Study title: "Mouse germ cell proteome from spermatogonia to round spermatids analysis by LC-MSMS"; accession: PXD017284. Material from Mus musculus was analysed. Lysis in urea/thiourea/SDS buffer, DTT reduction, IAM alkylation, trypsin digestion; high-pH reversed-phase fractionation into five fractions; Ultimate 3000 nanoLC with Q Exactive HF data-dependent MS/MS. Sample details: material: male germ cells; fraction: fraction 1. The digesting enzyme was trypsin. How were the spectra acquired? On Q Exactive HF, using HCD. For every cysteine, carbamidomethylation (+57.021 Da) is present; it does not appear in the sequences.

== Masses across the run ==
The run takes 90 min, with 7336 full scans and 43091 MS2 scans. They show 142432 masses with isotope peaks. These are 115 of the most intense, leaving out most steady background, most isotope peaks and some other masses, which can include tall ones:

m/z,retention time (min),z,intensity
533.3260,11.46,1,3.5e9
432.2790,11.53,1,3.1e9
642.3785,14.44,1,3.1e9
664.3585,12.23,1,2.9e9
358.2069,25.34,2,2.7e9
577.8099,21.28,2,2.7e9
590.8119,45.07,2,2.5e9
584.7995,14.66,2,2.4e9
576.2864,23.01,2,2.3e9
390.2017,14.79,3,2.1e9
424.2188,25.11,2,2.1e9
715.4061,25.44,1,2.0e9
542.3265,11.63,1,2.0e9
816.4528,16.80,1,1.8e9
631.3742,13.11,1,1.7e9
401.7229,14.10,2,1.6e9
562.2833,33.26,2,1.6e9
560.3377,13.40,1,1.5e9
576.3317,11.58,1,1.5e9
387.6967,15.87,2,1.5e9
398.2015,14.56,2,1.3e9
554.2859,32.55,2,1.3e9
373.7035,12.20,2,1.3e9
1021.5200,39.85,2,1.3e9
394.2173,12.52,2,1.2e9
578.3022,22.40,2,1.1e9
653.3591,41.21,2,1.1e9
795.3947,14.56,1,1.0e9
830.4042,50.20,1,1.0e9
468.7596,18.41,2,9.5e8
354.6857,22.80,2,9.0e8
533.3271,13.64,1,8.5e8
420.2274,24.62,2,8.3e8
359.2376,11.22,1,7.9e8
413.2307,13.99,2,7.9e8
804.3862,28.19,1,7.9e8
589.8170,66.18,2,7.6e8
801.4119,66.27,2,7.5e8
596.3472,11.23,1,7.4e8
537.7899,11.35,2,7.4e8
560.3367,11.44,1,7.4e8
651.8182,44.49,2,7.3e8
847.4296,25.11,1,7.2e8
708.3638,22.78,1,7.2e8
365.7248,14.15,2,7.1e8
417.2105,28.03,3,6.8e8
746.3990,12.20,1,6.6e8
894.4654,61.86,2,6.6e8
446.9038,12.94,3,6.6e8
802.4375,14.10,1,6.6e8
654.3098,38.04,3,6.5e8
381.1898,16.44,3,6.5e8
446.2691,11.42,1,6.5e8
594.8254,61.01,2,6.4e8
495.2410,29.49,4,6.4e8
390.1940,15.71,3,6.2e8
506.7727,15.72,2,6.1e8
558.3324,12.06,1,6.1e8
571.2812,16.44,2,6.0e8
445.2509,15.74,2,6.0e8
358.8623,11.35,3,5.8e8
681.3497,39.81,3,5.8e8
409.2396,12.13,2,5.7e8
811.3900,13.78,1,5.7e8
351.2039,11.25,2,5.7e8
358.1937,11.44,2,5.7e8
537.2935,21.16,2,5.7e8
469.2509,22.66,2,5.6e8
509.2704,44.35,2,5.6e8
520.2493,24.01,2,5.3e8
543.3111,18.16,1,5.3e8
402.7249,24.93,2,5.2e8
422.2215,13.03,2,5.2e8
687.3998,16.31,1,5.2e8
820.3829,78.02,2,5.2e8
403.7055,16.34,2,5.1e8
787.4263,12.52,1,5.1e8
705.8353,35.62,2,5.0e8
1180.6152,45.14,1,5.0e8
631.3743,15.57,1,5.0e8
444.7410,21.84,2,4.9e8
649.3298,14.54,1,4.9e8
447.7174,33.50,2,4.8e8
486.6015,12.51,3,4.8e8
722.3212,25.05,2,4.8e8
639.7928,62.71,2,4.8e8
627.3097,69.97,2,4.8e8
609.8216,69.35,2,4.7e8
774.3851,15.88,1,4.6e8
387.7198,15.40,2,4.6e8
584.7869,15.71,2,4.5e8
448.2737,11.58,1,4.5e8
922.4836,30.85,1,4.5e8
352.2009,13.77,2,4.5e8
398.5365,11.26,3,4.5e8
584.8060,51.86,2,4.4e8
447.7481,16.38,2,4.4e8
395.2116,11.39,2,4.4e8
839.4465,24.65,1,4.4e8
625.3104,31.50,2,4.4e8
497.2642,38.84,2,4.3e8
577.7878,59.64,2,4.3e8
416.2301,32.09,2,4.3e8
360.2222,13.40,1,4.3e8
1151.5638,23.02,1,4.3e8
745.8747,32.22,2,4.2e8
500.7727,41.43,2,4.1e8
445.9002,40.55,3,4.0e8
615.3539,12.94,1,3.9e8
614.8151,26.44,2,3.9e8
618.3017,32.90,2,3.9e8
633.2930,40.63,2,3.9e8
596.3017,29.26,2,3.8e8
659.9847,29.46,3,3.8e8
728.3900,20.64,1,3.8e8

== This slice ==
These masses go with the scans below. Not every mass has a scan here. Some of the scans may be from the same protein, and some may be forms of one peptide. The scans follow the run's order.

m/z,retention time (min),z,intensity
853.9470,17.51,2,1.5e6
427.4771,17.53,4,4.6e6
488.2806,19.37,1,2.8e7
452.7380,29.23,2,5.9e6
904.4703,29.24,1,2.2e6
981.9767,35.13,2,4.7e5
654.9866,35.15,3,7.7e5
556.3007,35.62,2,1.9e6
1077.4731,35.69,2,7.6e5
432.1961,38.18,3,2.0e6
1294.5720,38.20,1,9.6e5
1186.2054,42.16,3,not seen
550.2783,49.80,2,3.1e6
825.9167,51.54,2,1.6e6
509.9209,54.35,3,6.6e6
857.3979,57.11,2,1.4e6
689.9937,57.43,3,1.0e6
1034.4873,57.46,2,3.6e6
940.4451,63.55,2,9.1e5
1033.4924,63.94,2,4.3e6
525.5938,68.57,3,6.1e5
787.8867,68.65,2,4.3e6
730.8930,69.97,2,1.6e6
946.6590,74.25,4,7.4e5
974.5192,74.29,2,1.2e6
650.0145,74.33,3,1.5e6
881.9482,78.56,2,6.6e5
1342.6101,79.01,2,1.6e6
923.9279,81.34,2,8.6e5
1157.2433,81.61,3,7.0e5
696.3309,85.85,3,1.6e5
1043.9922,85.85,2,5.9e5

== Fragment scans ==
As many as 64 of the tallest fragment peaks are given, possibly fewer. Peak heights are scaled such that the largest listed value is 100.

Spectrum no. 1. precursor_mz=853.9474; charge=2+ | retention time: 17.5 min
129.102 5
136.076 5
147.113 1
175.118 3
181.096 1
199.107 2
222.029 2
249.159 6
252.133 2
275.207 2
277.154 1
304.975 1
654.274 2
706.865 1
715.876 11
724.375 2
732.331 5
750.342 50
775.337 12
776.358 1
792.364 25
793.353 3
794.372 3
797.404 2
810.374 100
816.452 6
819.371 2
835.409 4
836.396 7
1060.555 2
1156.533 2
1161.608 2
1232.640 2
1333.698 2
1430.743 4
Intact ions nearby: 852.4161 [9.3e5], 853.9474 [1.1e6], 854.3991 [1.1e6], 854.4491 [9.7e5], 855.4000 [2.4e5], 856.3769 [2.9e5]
Explained peaks: y_1-H2O 129.102, imm. Y 136.076, y_1 147.113, a_2 249.159, y_2 275.207, b_2 277.154, y_13-H2O^2 706.865, y_13^2 715.876, y_14^2 797.404, y_9 1060.555, y_10 1161.608, y_11 1232.640, y_12 1333.698, y_13 1430.743
Leading candidate: IYPTATGEKEENVKK
How sure: 90%
From: Tyrosine-protein phosphatase non-receptor type 12 (Ptpn12, P35831)

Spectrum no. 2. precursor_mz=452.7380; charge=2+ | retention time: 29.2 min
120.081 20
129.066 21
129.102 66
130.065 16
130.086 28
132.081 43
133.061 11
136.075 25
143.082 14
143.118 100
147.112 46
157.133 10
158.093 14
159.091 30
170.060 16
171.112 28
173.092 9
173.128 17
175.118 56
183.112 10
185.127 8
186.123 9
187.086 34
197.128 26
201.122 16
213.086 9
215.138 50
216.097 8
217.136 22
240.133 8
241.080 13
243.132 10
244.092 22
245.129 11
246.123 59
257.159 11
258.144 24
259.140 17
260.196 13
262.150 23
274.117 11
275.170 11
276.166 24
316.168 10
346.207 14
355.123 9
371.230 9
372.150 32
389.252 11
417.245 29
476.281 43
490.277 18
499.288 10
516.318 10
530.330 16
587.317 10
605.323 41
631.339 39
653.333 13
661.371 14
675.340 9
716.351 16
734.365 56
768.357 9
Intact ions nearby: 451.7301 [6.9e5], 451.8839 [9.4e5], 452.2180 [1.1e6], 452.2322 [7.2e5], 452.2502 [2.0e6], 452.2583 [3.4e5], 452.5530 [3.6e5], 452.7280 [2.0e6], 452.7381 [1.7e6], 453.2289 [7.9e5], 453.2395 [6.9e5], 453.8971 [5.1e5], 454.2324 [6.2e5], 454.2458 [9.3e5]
Explained peaks: a_2 143.118, y_1-NH3 158.093, b_2 171.112, y_1 175.118, y_2-NH3 259.140, y_2 276.166, y_3 389.252, y_4 476.281, y_5-H2O 587.317, y_5 605.323, y_6-H2O 716.351, y_6 734.365
Leading candidate: GLEESITR
How sure: 99%
From: Paralemmin-1 (Palm, Q9Z0P4)

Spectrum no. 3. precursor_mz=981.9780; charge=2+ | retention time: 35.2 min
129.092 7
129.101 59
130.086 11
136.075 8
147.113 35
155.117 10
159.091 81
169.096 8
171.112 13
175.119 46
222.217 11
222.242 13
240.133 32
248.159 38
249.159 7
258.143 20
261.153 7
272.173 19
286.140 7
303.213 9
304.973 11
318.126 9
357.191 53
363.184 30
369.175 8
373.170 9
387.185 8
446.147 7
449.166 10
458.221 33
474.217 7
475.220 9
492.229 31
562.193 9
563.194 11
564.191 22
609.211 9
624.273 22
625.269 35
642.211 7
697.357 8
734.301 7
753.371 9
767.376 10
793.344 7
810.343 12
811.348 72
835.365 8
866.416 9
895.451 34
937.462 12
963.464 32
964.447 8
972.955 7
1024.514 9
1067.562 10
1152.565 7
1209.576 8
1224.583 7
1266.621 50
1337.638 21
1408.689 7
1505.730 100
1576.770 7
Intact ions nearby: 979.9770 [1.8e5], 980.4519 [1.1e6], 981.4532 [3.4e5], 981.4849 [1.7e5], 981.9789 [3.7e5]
Explained peaks: y_1 175.119, b_2-H2O 240.133, b_2 258.143, b_3-H2O 369.175, b_3 387.185, b_4 458.221, b_7 697.357, y_15^2 753.371, y_6 767.376, y_8 937.462, p-H2O^2 972.955, y_9 1024.514, y_10 1152.565, y_11 1209.576, y_12 1266.621, y_13 1337.638, y_14 1408.689, y_15 1505.730, y_16 1576.770
Leading candidate: KEEAPAAGGQSAVQETFSR
How sure: 99%
From: PR domain zinc finger protein 2 (Prdm2, A2A7B5)

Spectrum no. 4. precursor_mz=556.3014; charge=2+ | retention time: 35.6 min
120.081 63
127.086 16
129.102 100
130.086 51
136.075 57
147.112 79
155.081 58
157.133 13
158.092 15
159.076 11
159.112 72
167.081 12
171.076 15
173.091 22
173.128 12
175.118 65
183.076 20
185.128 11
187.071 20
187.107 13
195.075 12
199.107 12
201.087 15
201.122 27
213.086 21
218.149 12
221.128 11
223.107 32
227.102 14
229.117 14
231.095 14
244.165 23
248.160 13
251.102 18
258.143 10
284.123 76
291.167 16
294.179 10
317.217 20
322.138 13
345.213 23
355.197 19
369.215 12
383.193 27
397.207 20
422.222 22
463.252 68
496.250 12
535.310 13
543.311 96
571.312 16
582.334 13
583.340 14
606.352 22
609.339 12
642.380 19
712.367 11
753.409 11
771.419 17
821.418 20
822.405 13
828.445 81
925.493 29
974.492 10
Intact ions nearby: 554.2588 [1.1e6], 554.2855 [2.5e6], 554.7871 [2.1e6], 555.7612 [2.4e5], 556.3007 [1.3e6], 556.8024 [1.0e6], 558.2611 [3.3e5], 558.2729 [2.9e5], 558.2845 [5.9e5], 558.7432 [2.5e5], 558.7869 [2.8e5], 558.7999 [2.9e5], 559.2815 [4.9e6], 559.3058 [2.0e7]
Explained peaks: y_1-H2O 129.102, y_1-NH3 130.086, y_1 147.112, a_2 159.112, b_2 187.107, int PGE 284.123, y_3 317.217, int VPGE 383.193, int PEGI 397.207, y_9^2 463.252, y_5 543.311, y_6 642.380, y_7-H2O 753.409, y_7 771.419, y_8 828.445, y_9 925.493
Leading candidate: SVPGEVPEGIK
How sure: 99%
From: HMG box transcription factor BBX (Bbx, Q8VBW5)

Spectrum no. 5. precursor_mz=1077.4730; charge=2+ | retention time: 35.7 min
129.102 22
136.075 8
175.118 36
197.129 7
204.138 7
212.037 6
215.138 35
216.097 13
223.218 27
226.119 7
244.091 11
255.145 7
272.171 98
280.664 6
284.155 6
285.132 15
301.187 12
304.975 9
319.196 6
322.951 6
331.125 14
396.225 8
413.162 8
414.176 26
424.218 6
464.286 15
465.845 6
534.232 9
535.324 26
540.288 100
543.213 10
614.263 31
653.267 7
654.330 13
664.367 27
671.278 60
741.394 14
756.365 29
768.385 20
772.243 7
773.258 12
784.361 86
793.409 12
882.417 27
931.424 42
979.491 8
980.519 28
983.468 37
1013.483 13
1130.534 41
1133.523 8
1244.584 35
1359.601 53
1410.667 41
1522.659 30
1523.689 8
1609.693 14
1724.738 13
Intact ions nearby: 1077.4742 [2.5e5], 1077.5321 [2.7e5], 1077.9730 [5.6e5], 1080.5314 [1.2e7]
Explained peaks: imm. Y 136.075, y_1 175.118, b_2-H2O 197.129, b_2 215.138, int SQ 216.097, int QD 244.091, y_2-NH3 255.145, y_2 272.171, int SQD 331.125, y_5 540.288, y_6 654.330, y_8 882.417, y_9 983.468, y_10 1130.534, y_11 1244.584, y_12 1359.601, y_13 1522.659, y_14 1609.693, y_15 1724.738
Leading candidate: LTSQDSYN[Deamidated]NFTNNNPGNPR
How sure: 90%
Also possible: LTSQDSYNN[Deamidated]FTNNNPGNPR (prob. 5%)
From: BCAS3 microtubule associated cell migration factor (Bcas3, Q8CCN5)

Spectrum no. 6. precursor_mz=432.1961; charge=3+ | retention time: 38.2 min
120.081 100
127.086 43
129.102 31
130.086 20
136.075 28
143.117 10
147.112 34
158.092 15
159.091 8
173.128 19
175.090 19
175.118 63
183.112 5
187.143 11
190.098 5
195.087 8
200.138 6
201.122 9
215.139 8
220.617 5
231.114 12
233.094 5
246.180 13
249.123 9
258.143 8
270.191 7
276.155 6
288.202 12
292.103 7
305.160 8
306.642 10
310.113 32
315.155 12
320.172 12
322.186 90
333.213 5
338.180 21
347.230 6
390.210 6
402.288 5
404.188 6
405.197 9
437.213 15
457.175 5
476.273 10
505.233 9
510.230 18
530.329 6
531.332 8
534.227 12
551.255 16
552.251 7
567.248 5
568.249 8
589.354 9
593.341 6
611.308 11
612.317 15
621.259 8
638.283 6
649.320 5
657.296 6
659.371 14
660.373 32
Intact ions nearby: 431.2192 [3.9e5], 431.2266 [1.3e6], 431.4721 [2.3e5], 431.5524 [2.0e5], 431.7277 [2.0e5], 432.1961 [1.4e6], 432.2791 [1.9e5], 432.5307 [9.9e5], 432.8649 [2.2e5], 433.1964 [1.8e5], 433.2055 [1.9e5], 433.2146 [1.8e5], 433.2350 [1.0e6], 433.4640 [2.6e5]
Explained peaks: imm. F 120.081, y_1-NH3 158.092, a_2 173.128, y_1 175.118, b_2-H2O 183.112, int HG 195.087, b_2 201.122, y_2-NH3 305.160, int HGD 310.113, b_3-H2O 320.172, y_2 322.186, b_3 338.180, y_3 437.213, b_5 510.230, y_4-NH3 534.227, y_4 551.255, y_5-NH3 621.259, y_5 638.283, b_6 657.296
Leading candidate: SIHGDFSNDFR
How sure: 99%
From: Integrator complex subunit 9 (Ints9, Q8K114)

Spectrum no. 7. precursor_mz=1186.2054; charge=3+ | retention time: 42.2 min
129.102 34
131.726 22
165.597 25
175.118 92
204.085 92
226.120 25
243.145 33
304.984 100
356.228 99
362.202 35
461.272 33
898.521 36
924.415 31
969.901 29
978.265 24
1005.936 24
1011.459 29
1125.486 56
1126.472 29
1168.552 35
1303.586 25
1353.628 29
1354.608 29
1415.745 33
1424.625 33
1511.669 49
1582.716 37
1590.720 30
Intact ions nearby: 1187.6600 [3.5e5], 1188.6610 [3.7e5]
Explained peaks: y_1 175.118, b_2-NH3 226.120, b_2 243.145, b_3 356.228, y_9 924.415, y_10 1011.459, y_11 1125.486, y_13 1353.628, y_14 1424.625, y_15 1511.669, y_16 1582.716
Leading candidate: NKLPEPEHQDSAENPSQAASADLNSGGGSSFEQR selected as M+2
How sure: 85%
From: Bromodomain and WD repeat-containing protein 1 (Brwd1, Q921C3)

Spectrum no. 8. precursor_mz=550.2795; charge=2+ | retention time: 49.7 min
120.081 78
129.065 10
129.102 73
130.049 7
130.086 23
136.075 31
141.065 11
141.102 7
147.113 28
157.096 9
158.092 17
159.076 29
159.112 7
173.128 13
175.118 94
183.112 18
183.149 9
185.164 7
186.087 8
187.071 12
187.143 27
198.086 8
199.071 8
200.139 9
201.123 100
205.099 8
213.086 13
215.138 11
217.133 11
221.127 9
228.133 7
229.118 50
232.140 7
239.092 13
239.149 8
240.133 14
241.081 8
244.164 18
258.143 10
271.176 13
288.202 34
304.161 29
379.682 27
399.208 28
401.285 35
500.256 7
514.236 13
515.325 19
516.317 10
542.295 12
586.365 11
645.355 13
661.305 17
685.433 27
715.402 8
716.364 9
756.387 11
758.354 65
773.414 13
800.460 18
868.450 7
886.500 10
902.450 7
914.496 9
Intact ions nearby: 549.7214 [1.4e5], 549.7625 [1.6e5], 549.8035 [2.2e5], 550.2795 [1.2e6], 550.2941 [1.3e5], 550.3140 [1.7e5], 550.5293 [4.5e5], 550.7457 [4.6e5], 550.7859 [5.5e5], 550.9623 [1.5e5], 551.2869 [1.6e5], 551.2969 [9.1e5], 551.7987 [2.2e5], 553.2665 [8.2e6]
Explained peaks: imm. F 120.081, y_1-NH3 158.092, y_1 175.118, a_2 201.123, b_2 229.118, y_6^2 379.682, y_3 399.208, y_4 514.236, y_5 661.305, y_6 758.354
Leading candidate: DILPFDHSR
How sure: 99%
From: Tyrosine-protein phosphatase non-receptor type 12 (Ptpn12, P35831)

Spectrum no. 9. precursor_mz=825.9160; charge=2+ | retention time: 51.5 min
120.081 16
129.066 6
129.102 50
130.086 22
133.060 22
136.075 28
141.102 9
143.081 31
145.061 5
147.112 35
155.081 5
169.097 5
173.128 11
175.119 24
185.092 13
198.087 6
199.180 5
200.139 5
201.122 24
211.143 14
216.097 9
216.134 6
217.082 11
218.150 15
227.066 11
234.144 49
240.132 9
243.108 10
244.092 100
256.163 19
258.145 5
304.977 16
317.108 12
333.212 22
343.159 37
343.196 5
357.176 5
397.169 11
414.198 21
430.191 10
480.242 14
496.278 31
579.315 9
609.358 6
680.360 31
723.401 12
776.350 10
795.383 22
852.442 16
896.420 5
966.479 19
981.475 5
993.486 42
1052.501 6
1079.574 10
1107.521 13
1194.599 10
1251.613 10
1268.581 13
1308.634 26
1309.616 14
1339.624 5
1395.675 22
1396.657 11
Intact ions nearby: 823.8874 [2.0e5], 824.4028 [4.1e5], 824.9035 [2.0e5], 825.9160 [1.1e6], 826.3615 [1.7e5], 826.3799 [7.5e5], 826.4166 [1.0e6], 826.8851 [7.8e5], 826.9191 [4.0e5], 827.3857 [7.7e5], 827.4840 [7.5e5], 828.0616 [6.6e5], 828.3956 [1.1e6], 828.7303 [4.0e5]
Explained peaks: y_1-H2O 129.102, y_1-NH3 130.086, imm. Y 136.075, b_2 143.081, y_1 147.112, y_2-H2O 216.134, y_2 234.144, int LSG-H2O 240.132, b_3 256.163, int LSG 258.145, int SGGD 317.108, y_3 333.212, int DLN 343.159, b_4 343.196, int LNE 357.176, y_4 496.278, y_5 609.358, y_6 723.401, y_7 852.442, y_8 966.479, y_9 1079.574, y_10 1194.599, y_11 1251.613, y_12 1308.634, y_13 1395.675
Leading candidate: AALSGGDLNENLYVSK
How sure: 99%
From: Zinc finger protein 280B (Zfp280b, Q505F4)

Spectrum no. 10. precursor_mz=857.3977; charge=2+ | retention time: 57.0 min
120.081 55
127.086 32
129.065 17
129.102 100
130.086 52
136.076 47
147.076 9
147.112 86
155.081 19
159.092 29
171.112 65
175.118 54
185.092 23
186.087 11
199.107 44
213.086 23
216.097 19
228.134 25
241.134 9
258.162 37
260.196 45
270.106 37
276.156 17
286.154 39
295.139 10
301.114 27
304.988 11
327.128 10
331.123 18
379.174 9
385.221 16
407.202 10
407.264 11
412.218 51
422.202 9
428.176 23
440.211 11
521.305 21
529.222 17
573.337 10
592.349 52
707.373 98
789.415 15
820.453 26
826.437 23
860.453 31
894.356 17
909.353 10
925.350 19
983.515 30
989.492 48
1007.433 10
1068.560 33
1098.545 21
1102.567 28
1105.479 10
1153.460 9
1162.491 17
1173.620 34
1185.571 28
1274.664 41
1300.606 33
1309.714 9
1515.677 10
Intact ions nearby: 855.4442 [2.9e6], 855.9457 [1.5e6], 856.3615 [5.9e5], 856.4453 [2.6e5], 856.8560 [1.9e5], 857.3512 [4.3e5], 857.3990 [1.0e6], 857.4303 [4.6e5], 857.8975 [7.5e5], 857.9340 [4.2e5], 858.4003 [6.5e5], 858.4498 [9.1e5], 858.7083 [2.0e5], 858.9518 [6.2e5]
Explained peaks: imm. F 120.081, y_1-H2O 129.102, y_1-NH3 130.086, imm. Y 136.076, y_1 147.112, a_2 171.112, int PS 185.092, int AN 186.087, b_2 199.107, int SQ 216.097, y_2 260.196, int N[Deamidated]AN 301.114, int SQD 331.123, y_3 407.264, int PSQD 428.176, y_4 521.305, b_5 529.222, y_5 592.349, y_6 707.373, y_7 820.453, b_8 894.356, y_8 983.515, b_9 1007.433, y_9 1098.545, y_10 1185.571, y_11 1300.606, y_13 1515.677
Leading candidate: TPSQDSDYIN[Deamidated]ANFIK
How sure: 99%
From: Tyrosine-protein phosphatase non-receptor type 12 (Ptpn12, P35831)

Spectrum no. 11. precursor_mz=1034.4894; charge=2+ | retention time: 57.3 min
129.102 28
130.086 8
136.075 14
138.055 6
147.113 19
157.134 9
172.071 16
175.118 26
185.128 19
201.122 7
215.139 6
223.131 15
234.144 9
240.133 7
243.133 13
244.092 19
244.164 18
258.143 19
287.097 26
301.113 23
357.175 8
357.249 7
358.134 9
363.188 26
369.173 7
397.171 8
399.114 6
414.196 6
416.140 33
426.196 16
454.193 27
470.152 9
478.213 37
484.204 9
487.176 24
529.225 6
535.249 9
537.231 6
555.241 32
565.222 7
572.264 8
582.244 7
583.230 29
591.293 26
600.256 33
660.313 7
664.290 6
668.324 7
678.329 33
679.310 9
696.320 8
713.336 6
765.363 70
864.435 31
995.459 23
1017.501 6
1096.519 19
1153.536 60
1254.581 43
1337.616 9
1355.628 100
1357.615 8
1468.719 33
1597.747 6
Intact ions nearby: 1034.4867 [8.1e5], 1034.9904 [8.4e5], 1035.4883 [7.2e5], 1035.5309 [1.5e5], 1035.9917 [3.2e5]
Explained peaks: y_1-H2O 129.102, y_1-NH3 130.086, y_1 147.113, a_2 157.134, int GN 172.071, b_2 185.128, int SI 201.122, int IT 215.139, int EI 243.133, int NE 244.092, y_2-H2O 258.143, int DGN 287.097, int GNE 301.113, b_4 357.175, int ADGN 358.134, y_3 363.188, int GNEI 414.196, int DGNE 416.140, b_5-NH3 454.193, y_4 478.213, a_6 572.264, b_6-H2O 582.244, b_6-NH3 583.230, y_5 591.293, b_6 600.256, y_6-H2O 660.313, y_6 678.329, b_7-NH3 696.320, b_7 713.336, y_7 765.363, y_8 864.435, y_9 995.459, y_10 1096.519, y_11 1153.536, y_12 1254.581, y_13-H2O 1337.616, y_13 1355.628, y_14 1468.719, y_15 1597.747
Leading candidate: IADGNEITTGTMVSSIDSEK
How sure: 99%
From: Tyrosine-protein phosphatase non-receptor type 12 (Ptpn12, P35831)

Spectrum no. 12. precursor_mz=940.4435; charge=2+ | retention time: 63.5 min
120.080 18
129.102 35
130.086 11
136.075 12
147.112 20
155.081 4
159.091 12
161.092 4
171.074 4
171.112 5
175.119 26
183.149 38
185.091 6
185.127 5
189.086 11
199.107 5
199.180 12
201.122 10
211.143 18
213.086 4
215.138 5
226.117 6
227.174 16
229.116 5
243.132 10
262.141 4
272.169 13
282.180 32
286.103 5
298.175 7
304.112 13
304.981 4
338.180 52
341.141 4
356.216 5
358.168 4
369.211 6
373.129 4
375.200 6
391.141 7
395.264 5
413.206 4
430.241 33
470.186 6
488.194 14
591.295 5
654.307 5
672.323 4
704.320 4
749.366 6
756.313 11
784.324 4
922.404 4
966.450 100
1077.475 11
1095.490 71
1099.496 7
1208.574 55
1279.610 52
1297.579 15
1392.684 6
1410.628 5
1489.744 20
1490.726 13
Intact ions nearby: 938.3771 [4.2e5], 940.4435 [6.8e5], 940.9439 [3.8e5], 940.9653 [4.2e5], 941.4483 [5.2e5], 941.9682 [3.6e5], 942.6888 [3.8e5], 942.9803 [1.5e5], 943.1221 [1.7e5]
Explained peaks: imm. Y 136.075, a_2 161.092, b_2-H2O 171.074, y_1 175.119, int PI-CO 183.149, int SP 185.091, int IA 185.127, b_2 189.086, int LS 201.122, int PI 211.143, int IE-CO 215.138, int IE 243.132, int PIA 282.180, b_3-H2O 286.103, int SPI 298.175, b_3 304.112, y_2 338.180, int SPIA 369.211, b_4-H2O 373.129, b_4 391.141, int PIAI 395.264, b_5-H2O 470.186, b_5 488.194, b_7-H2O 654.307, b_7 672.323, y_6 756.313, y_8 966.450, y_9-H2O 1077.475, y_9 1095.490, y_10 1208.574, y_11 1279.610, y_12 1392.684, y_13 1489.744
Leading candidate: STDSPIAIEPLSESDYR
How sure: 99%
From: Zinc finger protein 280B (Zfp280b, Q505F4)

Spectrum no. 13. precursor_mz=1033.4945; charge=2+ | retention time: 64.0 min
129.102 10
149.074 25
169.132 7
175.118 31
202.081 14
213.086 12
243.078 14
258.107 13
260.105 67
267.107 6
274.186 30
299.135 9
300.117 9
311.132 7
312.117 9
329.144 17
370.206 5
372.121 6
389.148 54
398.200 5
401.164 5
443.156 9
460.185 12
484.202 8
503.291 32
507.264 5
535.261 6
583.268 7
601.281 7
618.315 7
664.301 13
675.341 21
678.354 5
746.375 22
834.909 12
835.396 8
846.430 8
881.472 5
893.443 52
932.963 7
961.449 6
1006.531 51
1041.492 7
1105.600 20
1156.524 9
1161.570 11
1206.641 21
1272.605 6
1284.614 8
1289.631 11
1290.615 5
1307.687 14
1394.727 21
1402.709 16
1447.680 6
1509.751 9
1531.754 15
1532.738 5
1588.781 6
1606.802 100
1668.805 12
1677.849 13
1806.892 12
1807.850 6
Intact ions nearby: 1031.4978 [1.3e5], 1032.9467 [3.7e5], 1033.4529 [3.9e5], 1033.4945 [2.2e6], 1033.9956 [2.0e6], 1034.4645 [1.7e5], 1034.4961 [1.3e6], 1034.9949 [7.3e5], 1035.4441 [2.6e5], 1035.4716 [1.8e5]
Explained peaks: y_1 175.118, int PD 213.086, b_2-NH3 243.078, int QE 258.107, b_2 260.105, int PDS 300.117, int QEA-H2O 311.132, int QEA 329.144, b_3-NH3 372.121, b_3 389.148, int PDST 401.164, b_4-NH3 443.156, b_4 460.185, y_4 503.291, int PDSTTV 601.281, y_5 618.315, y_6 675.341, y_7 746.375, y_8 893.443, y_9 1006.531, y_10 1105.600, b_11-NH3 1156.524, y_11 1206.641, y_12 1307.687, y_13 1394.727, y_14 1509.751, y_15-H2O 1588.781, y_15 1606.802, y_16 1677.849, y_17 1806.892
Leading candidate: MQEAPDSTTVIFAGDTNLR
How sure: 99%
From: Tyrosyl-DNA phosphodiesterase 2 (Tdp2, Q9JJX7)

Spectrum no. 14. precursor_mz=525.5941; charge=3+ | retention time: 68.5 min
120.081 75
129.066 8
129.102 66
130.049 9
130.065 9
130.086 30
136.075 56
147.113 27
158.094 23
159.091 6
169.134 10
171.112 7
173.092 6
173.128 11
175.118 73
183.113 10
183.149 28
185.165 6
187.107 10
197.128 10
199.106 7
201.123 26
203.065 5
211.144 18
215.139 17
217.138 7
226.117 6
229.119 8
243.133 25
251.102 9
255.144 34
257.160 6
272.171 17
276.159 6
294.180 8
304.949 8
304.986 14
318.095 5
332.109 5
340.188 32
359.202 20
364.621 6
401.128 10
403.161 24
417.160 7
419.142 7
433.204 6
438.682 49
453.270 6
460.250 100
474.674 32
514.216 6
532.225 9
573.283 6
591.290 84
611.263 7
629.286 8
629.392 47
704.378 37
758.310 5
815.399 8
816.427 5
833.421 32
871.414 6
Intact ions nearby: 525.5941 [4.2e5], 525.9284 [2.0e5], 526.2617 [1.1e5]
Explained peaks: y_1-NH3 158.094, int TP-CO 171.112, a_2 173.128, y_1 175.118, b_2-H2O 183.113, int PL-CO 183.149, int TP 199.106, b_2 201.123, int SD 203.065, int PL 211.144, int LE-CO 215.139, int LE 243.133, y_2-NH3 255.144, y_2 272.171, int SDD 318.095, int DDT 332.109, int PLE 340.188, y_3 359.202, int SDDT 419.142, int PLEI 453.270, y_4 460.250, b_5-H2O 514.216, b_5 532.225, y_5-H2O 573.283, y_5 591.290, b_6-H2O 611.263, b_6 629.286, y_6 704.378, y_7-H2O 815.399, y_7 833.421, b_8 871.414
Leading candidate: ISDDTPLEIMTSPR
How sure: 99%
From: BCAS3 microtubule associated cell migration factor (Bcas3, Q8CCN5)

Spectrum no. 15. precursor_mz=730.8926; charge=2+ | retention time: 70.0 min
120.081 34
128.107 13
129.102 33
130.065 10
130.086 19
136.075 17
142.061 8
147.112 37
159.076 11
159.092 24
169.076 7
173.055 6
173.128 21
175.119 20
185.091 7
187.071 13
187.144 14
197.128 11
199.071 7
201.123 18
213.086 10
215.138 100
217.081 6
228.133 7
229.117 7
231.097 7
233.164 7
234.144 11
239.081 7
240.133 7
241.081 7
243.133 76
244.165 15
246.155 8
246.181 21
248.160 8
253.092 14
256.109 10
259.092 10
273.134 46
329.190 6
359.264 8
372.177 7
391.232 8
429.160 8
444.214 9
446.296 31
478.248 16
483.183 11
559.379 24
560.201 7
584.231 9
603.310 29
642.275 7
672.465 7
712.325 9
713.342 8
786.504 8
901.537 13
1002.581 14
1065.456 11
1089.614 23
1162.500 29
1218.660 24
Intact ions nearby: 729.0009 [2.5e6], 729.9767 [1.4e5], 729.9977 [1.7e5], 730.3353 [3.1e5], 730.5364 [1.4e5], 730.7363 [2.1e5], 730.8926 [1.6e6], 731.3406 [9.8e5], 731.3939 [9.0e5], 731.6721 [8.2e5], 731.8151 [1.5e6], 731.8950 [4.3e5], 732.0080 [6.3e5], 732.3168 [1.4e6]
Explained peaks: y_1-H2O 129.102, y_1-NH3 130.086, y_1 147.112, a_2 215.138, b_2 243.133, y_2 246.181, y_3 359.264, b_3 372.177, y_4 446.296, y_5 559.379, y_6 672.465, y_7 786.504, y_8 901.537, y_9 1002.581, y_10 1089.614, y_11 1218.660
Leading candidate: LEESTDNILSIVK
How sure: 99%
From: Regulatory factor X-associated protein (Rfxap, Q8VCG9)
Probably mixed in: NWPSDEMPDFPK, 2+, precursor 731.82. Ions: y_2 244.165, y_3 391.232, y_5 603.310, y_9 1065.456, y_10 1162.500

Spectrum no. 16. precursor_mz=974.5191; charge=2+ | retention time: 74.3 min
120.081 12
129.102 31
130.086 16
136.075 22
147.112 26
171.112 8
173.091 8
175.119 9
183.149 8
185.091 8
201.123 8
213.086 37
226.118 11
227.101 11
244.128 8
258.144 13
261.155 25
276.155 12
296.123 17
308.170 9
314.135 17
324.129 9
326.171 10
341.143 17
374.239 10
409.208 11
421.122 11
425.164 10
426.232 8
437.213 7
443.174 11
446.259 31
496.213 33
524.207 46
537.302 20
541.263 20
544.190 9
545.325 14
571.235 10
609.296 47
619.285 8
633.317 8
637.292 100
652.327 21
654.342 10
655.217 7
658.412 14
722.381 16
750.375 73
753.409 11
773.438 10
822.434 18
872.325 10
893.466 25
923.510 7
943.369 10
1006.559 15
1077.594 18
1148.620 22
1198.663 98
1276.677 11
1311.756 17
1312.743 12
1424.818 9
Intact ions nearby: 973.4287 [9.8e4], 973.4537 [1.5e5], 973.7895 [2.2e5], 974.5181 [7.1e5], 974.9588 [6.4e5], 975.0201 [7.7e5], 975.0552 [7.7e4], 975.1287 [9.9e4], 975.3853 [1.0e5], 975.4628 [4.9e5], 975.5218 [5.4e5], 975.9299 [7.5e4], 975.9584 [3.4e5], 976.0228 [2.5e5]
Explained peaks: y_1-H2O 129.102, y_1-NH3 130.086, y_1 147.112, int GL 171.112, a_2 173.091, int SL 201.123, int PQ 226.118, y_2-H2O 258.144, y_2 276.155, int GHL 308.170, int EGH 324.129, int IPQS 426.232, int EGHL 437.213, y_4 446.259, a_5 496.213, b_5 524.207, int PQSLD 541.263, y_5 545.325, a_6 609.296, b_6-H2O 619.285, b_6 637.292, int PQSLDL 654.342, y_6 658.412, a_7 722.381, b_7 750.375, y_7 773.438, y_11 1198.663, y_12 1311.756, y_13 1424.818
Leading candidate: AEEGHLIPQSLDLVGLEK
How sure: 99%
From: Tyrosyl-DNA phosphodiesterase 2 (Tdp2, Q9JJX7)

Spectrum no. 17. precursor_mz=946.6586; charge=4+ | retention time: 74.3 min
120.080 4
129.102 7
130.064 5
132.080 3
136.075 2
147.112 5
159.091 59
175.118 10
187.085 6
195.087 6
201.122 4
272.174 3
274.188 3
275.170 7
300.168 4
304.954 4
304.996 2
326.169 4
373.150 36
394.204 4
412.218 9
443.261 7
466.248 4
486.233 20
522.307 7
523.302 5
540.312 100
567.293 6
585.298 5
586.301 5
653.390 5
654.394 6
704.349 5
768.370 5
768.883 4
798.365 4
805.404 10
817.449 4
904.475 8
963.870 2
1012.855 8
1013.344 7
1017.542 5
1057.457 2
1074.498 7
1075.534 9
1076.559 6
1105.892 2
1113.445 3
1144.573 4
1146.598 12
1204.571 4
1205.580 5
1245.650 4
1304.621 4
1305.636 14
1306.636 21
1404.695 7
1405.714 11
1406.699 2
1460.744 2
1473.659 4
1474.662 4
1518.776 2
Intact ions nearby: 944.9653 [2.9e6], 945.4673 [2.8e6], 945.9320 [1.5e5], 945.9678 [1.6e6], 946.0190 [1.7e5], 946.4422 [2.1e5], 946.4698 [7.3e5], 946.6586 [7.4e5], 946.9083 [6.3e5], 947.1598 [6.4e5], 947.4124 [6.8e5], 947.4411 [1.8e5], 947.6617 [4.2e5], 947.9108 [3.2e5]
Explained peaks: imm. Y 136.075, imm. W 159.091, y_1 175.118, b_2 195.087, y_7-H2O^2 394.204, y_4 466.248, y_5 567.293, y_6 704.349, y_7 805.404, y_8 904.475, b_18-H3PO4^2 963.870, b_18^2 1012.855, y_9 1017.542, b_19^2 1105.892, b_20-H3PO4^2 1113.445, y_10 1146.598, y_11 1245.650, y_13 1460.744
Leading candidate: HGS[Phospho]YDSLASDHSGQEDEEWLSQVEIVTHTGPHR
How sure: 30%
Also possible: HGSYDS[Phospho]LASDHSGQEDEEWLSQVEIVTHTGPHR (prob. 25%); HGSYDSLASDHS[Phospho]GQEDEEWLSQVEIVTHTGPHR (prob. 15%); HGSYDSLAS[Phospho]DHSGQEDEEWLSQVEIVTHTGPHR (prob. 15%)
From: BCAS3 microtubule associated cell migration factor (Bcas3, Q8CCN5)

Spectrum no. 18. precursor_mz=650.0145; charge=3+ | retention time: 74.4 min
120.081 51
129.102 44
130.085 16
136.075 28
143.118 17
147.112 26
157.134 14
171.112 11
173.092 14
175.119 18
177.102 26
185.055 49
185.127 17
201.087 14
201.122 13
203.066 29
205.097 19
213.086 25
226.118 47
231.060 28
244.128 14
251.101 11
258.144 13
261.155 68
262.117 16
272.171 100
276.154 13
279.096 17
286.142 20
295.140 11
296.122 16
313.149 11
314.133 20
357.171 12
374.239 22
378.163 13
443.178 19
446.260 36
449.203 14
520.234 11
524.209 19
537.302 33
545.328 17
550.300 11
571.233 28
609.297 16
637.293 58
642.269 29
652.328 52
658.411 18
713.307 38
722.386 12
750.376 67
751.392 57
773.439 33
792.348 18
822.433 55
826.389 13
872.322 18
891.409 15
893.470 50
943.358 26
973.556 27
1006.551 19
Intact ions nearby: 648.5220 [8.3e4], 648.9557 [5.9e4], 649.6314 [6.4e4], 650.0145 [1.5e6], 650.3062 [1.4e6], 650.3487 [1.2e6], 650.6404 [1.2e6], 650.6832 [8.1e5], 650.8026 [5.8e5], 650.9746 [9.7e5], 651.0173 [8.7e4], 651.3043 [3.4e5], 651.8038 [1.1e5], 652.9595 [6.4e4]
Same neutral mass as scan 16, at another charge and at about the same time. The peaks in common include scan 16's b_6, b_7, y_1, y_2, y_4, y_5, y_6 and y_7.
Explained peaks: y_1-H2O 129.102, y_1-NH3 130.085, y_1 147.112, a_2 173.092, b_2 201.087, y_2-H2O 258.144, y_2 276.154, int PQS-H2O 295.140, int PQS 313.149, y_4 446.260, b_5 524.209, y_5 545.328, a_6 609.297, b_6 637.293, y_6 658.411, a_7 722.386, b_7 750.376, y_7 773.439, y_9 973.556
Leading candidate: AEEGHLIPQSLDLVGLEK
How sure: 99%
From: Tyrosyl-DNA phosphodiesterase 2 (Tdp2, Q9JJX7)

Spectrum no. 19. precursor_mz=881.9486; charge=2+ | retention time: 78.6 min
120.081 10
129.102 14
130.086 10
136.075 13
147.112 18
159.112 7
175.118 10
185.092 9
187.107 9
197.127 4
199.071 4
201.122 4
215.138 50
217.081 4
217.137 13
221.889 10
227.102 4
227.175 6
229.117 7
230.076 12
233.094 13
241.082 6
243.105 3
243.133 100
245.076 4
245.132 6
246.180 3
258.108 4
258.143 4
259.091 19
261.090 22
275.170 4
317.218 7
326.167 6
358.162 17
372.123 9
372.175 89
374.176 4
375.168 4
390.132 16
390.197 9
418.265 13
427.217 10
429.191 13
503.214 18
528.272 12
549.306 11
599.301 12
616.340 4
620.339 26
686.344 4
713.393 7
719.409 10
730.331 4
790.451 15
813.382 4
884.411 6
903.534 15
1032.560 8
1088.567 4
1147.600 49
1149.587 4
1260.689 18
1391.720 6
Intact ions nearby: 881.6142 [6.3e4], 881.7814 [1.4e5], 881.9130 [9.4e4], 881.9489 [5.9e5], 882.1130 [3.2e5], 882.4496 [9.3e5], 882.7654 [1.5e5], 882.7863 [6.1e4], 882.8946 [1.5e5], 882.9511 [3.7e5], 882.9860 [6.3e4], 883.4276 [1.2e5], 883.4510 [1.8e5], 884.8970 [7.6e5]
Explained peaks: y_1-H2O 129.102, y_1-NH3 130.086, y_1 147.112, int IN[Deamidated]-CO 201.122, a_2 215.138, int N[Deamidated]E-CO 217.081, int MI-CO 217.137, int IN[Deamidated] 229.117, int MT 233.094, int EE-H2O 241.082, b_2 243.133, int N[Deamidated]E 245.076, int MI 245.132, y_2 246.180, int EE 259.091, int EM 261.090, y_3 317.218, int IN[Deamidated]E 358.162, int EEM-H2O 372.123, b_3 372.175, int AMTA 375.168, int EEM 390.132, y_4 418.265, b_4 503.214, y_5 549.306, y_6 620.339, y_7 719.409, y_8 790.451, y_9 903.534, y_10 1032.560, y_11 1147.600, y_12 1260.689, y_13 1391.720
Leading candidate: LEEMIN[Deamidated]ELAVAMTAVK
How sure: 99%
From: Transmembrane emp24 domain-containing protein 2 (Tmed2, Q9R0Q3)

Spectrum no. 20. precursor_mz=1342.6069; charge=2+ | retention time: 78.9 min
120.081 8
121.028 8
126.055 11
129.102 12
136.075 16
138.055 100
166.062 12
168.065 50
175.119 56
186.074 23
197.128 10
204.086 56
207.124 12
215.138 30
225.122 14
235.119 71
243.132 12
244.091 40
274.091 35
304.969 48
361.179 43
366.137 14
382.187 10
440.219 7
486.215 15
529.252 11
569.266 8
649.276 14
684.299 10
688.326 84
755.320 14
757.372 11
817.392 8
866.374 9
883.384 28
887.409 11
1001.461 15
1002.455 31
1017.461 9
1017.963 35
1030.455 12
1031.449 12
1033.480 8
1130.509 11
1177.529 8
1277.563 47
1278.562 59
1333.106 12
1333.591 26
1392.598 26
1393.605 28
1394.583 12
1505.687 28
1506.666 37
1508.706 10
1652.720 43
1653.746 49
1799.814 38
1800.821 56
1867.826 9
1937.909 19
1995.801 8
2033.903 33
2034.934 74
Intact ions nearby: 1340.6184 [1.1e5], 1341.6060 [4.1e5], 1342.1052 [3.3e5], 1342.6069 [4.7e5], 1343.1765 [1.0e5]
Explained peaks: imm. F 120.081, imm. Y 136.075, y_1 175.119, a_2 215.138, b_2-H2O 225.122, b_2 243.132, y_3 361.179, int PHF 382.187, b_4 486.215, int PHFF 529.252, b_5 649.276, y_6 688.326, b_7-NH3 866.374, b_7 883.384, y_8 887.409, y_9 1001.461, a_8 1002.455, y_17^2 1017.461, y_17^2 13C 1017.963, b_8 1030.455, b_8 13C 1031.449, y_10 1130.509, b_9 1177.529, y_11 1277.563, y_11 13C 1278.562, p-NH3^2 1333.106, y_12 1392.598, y_12 13C 1393.605, y_13 1505.687, y_14 1652.720, y_15 1799.814, y_15 13C 1800.821, y_17 2033.903
Leading candidate: EIENYPHFFLDFENAQPTEGER selected as M+2
How sure: 99%
From: CYFIP-related Rac1 interactor A (Cyria, Q8BHZ0)

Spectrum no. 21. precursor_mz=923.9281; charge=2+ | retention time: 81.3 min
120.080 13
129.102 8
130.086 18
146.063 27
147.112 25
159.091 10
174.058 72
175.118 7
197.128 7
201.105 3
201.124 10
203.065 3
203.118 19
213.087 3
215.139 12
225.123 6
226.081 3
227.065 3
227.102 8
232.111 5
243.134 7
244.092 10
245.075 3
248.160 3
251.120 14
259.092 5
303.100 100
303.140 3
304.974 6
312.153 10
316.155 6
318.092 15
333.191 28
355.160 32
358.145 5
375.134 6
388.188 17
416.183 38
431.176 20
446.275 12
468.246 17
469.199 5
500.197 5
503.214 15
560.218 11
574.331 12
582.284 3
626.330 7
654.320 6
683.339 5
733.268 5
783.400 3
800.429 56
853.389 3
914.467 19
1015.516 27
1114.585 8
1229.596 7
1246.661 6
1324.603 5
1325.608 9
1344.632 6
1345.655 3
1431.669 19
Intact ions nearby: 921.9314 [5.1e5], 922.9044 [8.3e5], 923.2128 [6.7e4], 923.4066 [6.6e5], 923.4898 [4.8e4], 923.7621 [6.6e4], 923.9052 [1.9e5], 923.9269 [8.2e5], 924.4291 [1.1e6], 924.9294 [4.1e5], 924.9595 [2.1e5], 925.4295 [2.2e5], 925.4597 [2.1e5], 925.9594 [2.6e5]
Explained peaks: y_1-H2O 129.102, y_1-NH3 130.086, a_1 146.063, y_1 147.112, imm. W 159.091, b_1 174.058, int IS 201.124, int SD 203.065, int EI-CO 215.139, int EI-H2O 225.123, int PE 227.102, int EI 243.134, b_2 303.100, int SDD 318.092, y_2 333.191, int PEQ 355.160, a_3 388.188, b_3 416.183, int ISDD 431.176, y_3 446.275, int PEQL 468.246, int NPEQ 469.199, b_4 503.214, y_4 574.331, int PEQLW 654.320, b_6 733.268, y_6-NH3 783.400, y_6 800.429, y_7 914.467, y_8 1015.516, y_9 1114.585, y_11 1344.632, y_12 1431.669
Leading candidate: [Acetyl]-MEISDDVTNPEQLWK
How sure: 99%
From: STEAP1 protein (Steap1, Q9CWR7)

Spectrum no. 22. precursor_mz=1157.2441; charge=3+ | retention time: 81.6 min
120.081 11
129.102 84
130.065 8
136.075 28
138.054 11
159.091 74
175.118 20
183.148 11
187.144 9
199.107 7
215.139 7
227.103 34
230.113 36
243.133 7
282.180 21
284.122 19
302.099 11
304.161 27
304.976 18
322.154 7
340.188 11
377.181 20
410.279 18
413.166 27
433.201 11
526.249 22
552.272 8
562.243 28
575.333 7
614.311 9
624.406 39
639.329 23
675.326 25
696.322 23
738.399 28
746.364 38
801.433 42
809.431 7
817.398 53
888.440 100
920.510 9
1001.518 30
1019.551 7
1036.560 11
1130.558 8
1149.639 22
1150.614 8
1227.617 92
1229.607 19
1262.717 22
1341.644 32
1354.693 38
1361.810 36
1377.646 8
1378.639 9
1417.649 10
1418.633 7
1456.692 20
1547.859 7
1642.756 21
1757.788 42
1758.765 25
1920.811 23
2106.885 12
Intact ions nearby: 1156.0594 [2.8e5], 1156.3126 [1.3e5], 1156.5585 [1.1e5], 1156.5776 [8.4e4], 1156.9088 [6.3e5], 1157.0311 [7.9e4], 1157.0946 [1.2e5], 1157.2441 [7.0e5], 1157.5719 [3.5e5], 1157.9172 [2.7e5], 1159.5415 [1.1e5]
Explained peaks: imm. Y 136.075, imm. W 159.091, y_1 175.118, a_2 187.144, int PE-CO 199.107, b_2 215.139, int PE 227.103, int EL 243.133, int PIA 282.180, int PGE 284.122, int N[Deamidated]GE 302.099, y_2 304.161, int PEI 340.188, int PGEE 413.166, y_3 433.201, int PGEEL 526.249, y_4 562.243, b_11^2 575.333, y_11^2 614.311, b_6 624.406, int PGEELL 639.329, y_5 675.326, y_6 746.364, y_7 817.398, y_8 888.440, y_9 1001.518, b_10-NH3 1019.551, b_10 1036.560, y_10 1130.558, b_11 1149.639, y_11 1227.617, b_12 1262.717, y_12 1341.644, b_13 1361.810, y_13 1456.692, b_14 1547.859, y_15 1642.756, y_16 1757.788, y_17 1920.811, y_18 2106.885
Leading candidate: TLKPIAPGEELLVWYN[Deamidated]GEDNPEIAAAIEEER selected as M+2
How sure: 90%
From: PR domain zinc finger protein 2 (Prdm2, A2A7B5)

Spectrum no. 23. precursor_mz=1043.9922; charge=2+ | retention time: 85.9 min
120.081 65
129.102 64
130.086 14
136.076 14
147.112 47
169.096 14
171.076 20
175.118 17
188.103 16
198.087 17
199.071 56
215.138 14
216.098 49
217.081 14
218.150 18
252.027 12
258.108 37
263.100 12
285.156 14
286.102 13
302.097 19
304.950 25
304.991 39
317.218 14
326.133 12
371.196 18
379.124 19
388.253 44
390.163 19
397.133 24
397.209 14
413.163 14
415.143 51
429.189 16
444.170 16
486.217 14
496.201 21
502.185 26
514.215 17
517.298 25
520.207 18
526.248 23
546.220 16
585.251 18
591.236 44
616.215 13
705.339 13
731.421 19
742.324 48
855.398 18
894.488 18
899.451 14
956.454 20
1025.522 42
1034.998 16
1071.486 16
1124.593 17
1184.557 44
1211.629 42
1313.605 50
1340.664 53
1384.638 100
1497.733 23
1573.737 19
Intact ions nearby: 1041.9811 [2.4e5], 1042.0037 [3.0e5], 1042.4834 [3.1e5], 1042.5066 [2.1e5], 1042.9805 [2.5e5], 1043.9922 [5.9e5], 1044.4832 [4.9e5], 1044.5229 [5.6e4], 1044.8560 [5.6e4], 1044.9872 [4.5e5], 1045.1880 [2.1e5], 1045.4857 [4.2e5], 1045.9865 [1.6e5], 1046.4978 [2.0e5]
Explained peaks: y_1-H2O 129.102, y_1-NH3 130.086, imm. Y 136.076, y_1 147.112, a_2 188.103, b_2-H2O 198.087, b_2-NH3 199.071, b_2 216.098, y_2 218.150, b_3-NH3 286.102, y_3 317.218, y_4 388.253, b_4-NH3 415.143, b_5-NH3 502.185, y_5 517.298, b_6-H2O 616.215, y_7 731.421, y_8 894.488, y_9 1025.522, p-H2O^2 1034.998, y_10 1124.593, y_11 1211.629, y_12 1340.664
Leading candidate: QSSESDIESVMYTIEAVAK
How sure: 99%
From: HMG box transcription factor BBX (Bbx, Q8VBW5)
Probably mixed in: AAFDDAIAELDTLSEESYK, 2+, precursor 1044.48. Ions: y_3 397.209, y_4 526.248, b_6 591.236, y_6 742.324, y_8 956.454, y_9 1071.486, y_10 1184.557, y_11 1313.605, y_12 1384.638, y_13 1497.733

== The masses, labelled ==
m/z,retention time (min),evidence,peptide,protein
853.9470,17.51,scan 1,IYPTATGEKEENVKK,Ptpn12
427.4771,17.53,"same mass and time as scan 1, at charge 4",IYPTATGEKEENVKK,Ptpn12
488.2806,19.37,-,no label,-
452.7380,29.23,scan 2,GLEESITR,Palm
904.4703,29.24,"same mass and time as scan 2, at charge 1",GLEESITR,Palm
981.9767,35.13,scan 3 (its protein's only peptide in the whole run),KEEAPAAGGQSAVQETFSR,Prdm2 (rests on one peptide)
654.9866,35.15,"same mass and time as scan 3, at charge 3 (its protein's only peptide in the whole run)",KEEAPAAGGQSAVQETFSR,Prdm2 (rests on one peptide)
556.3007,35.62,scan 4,SVPGEVPEGIK,Bbx
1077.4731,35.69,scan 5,LTSQDSYN[Deamidated]NFTNNNPGNPR (site uncertain),Bcas3
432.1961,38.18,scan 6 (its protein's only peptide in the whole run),SIHGDFSNDFR,Ints9 (rests on one peptide)
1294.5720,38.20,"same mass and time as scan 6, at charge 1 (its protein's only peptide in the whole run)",SIHGDFSNDFR,Ints9 (rests on one peptide)
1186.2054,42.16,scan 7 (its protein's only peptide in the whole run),NKLPEPEHQDSAENPSQAASADLNSGGGSSFEQR selected as M+2,Brwd1 (rests on one peptide)
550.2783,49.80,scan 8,DILPFDHSR,Ptpn12
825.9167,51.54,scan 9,AALSGGDLNENLYVSK,Zfp280b
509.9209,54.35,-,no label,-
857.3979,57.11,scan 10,TPSQDSDYIN[Deamidated]ANFIK,Ptpn12
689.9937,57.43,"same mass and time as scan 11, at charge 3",IADGNEITTGTMVSSIDSEK,Ptpn12
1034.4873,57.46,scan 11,IADGNEITTGTMVSSIDSEK,Ptpn12
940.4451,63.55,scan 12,STDSPIAIEPLSESDYR,Zfp280b
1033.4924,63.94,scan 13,MQEAPDSTTVIFAGDTNLR,Tdp2
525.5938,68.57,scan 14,ISDDTPLEIMTSPR,Bcas3
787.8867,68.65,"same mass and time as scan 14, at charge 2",ISDDTPLEIMTSPR,Bcas3
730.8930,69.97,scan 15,LEESTDNILSIVK,Rfxap
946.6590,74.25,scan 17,HGS[Phospho]YDSLASDHSGQEDEEWLSQVEIVTHTGPHR (site uncertain),Bcas3
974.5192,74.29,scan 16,AEEGHLIPQSLDLVGLEK,Tdp2
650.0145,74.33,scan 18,AEEGHLIPQSLDLVGLEK,Tdp2
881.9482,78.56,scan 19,LEEMIN[Deamidated]ELAVAMTAVK,Tmed2
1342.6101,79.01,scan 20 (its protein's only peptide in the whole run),EIENYPHFFLDFENAQPTEGER selected as M+2,Cyria (rests on one peptide)
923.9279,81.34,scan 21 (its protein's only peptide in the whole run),[Acetyl]-MEISDDVTNPEQLWK,Steap1 (rests on one peptide)
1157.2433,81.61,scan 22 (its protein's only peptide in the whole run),TLKPIAPGEELLVWYN[Deamidated]GEDNPEIAAAIEEER selected as M+2,Prdm2 (rests on one peptide)
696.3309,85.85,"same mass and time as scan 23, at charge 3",QSSESDIESVMYTIEAVAK,Bbx
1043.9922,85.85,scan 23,QSSESDIESVMYTIEAVAK,Bbx

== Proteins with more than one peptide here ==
- Scans 1, 8, 10 and 11: 4 peptides of Tyrosine-protein phosphatase non-receptor type 12 (Ptpn12, P35831). These scans cover residues 47-61, 66-74, 81-95 and 309-328 of its 775 residues.
- Scans 3 and 22: 2 peptides of PR domain zinc finger protein 2 (Prdm2, A2A7B5). These scans cover residues 125-155 and 1106-1124 of its 1709 residues.
- Scans 4 and 23: 2 peptides of HMG box transcription factor BBX (Bbx, Q8VBW5). These scans cover residues 475-493 and 561-571 of its 907 residues.
- Scans 5, 14 and 17: 3 peptides of BCAS3 microtubule associated cell migration factor (Bcas3, Q8CCN5). These scans cover residues 498-516, 638-651 and 704-736 of its 928 residues.
- Scans 9 and 12: 2 peptides of Zinc finger protein 280B (Zfp280b, Q505F4). These scans cover residues 118-134 and 165-180 of its 534 residues.
- Scans 13, 16 and 18: 2 peptides of Tyrosyl-DNA phosphodiesterase 2 (Tdp2, Q9JJX7). These scans cover residues 258-276 and 332-349 of its 370 residues.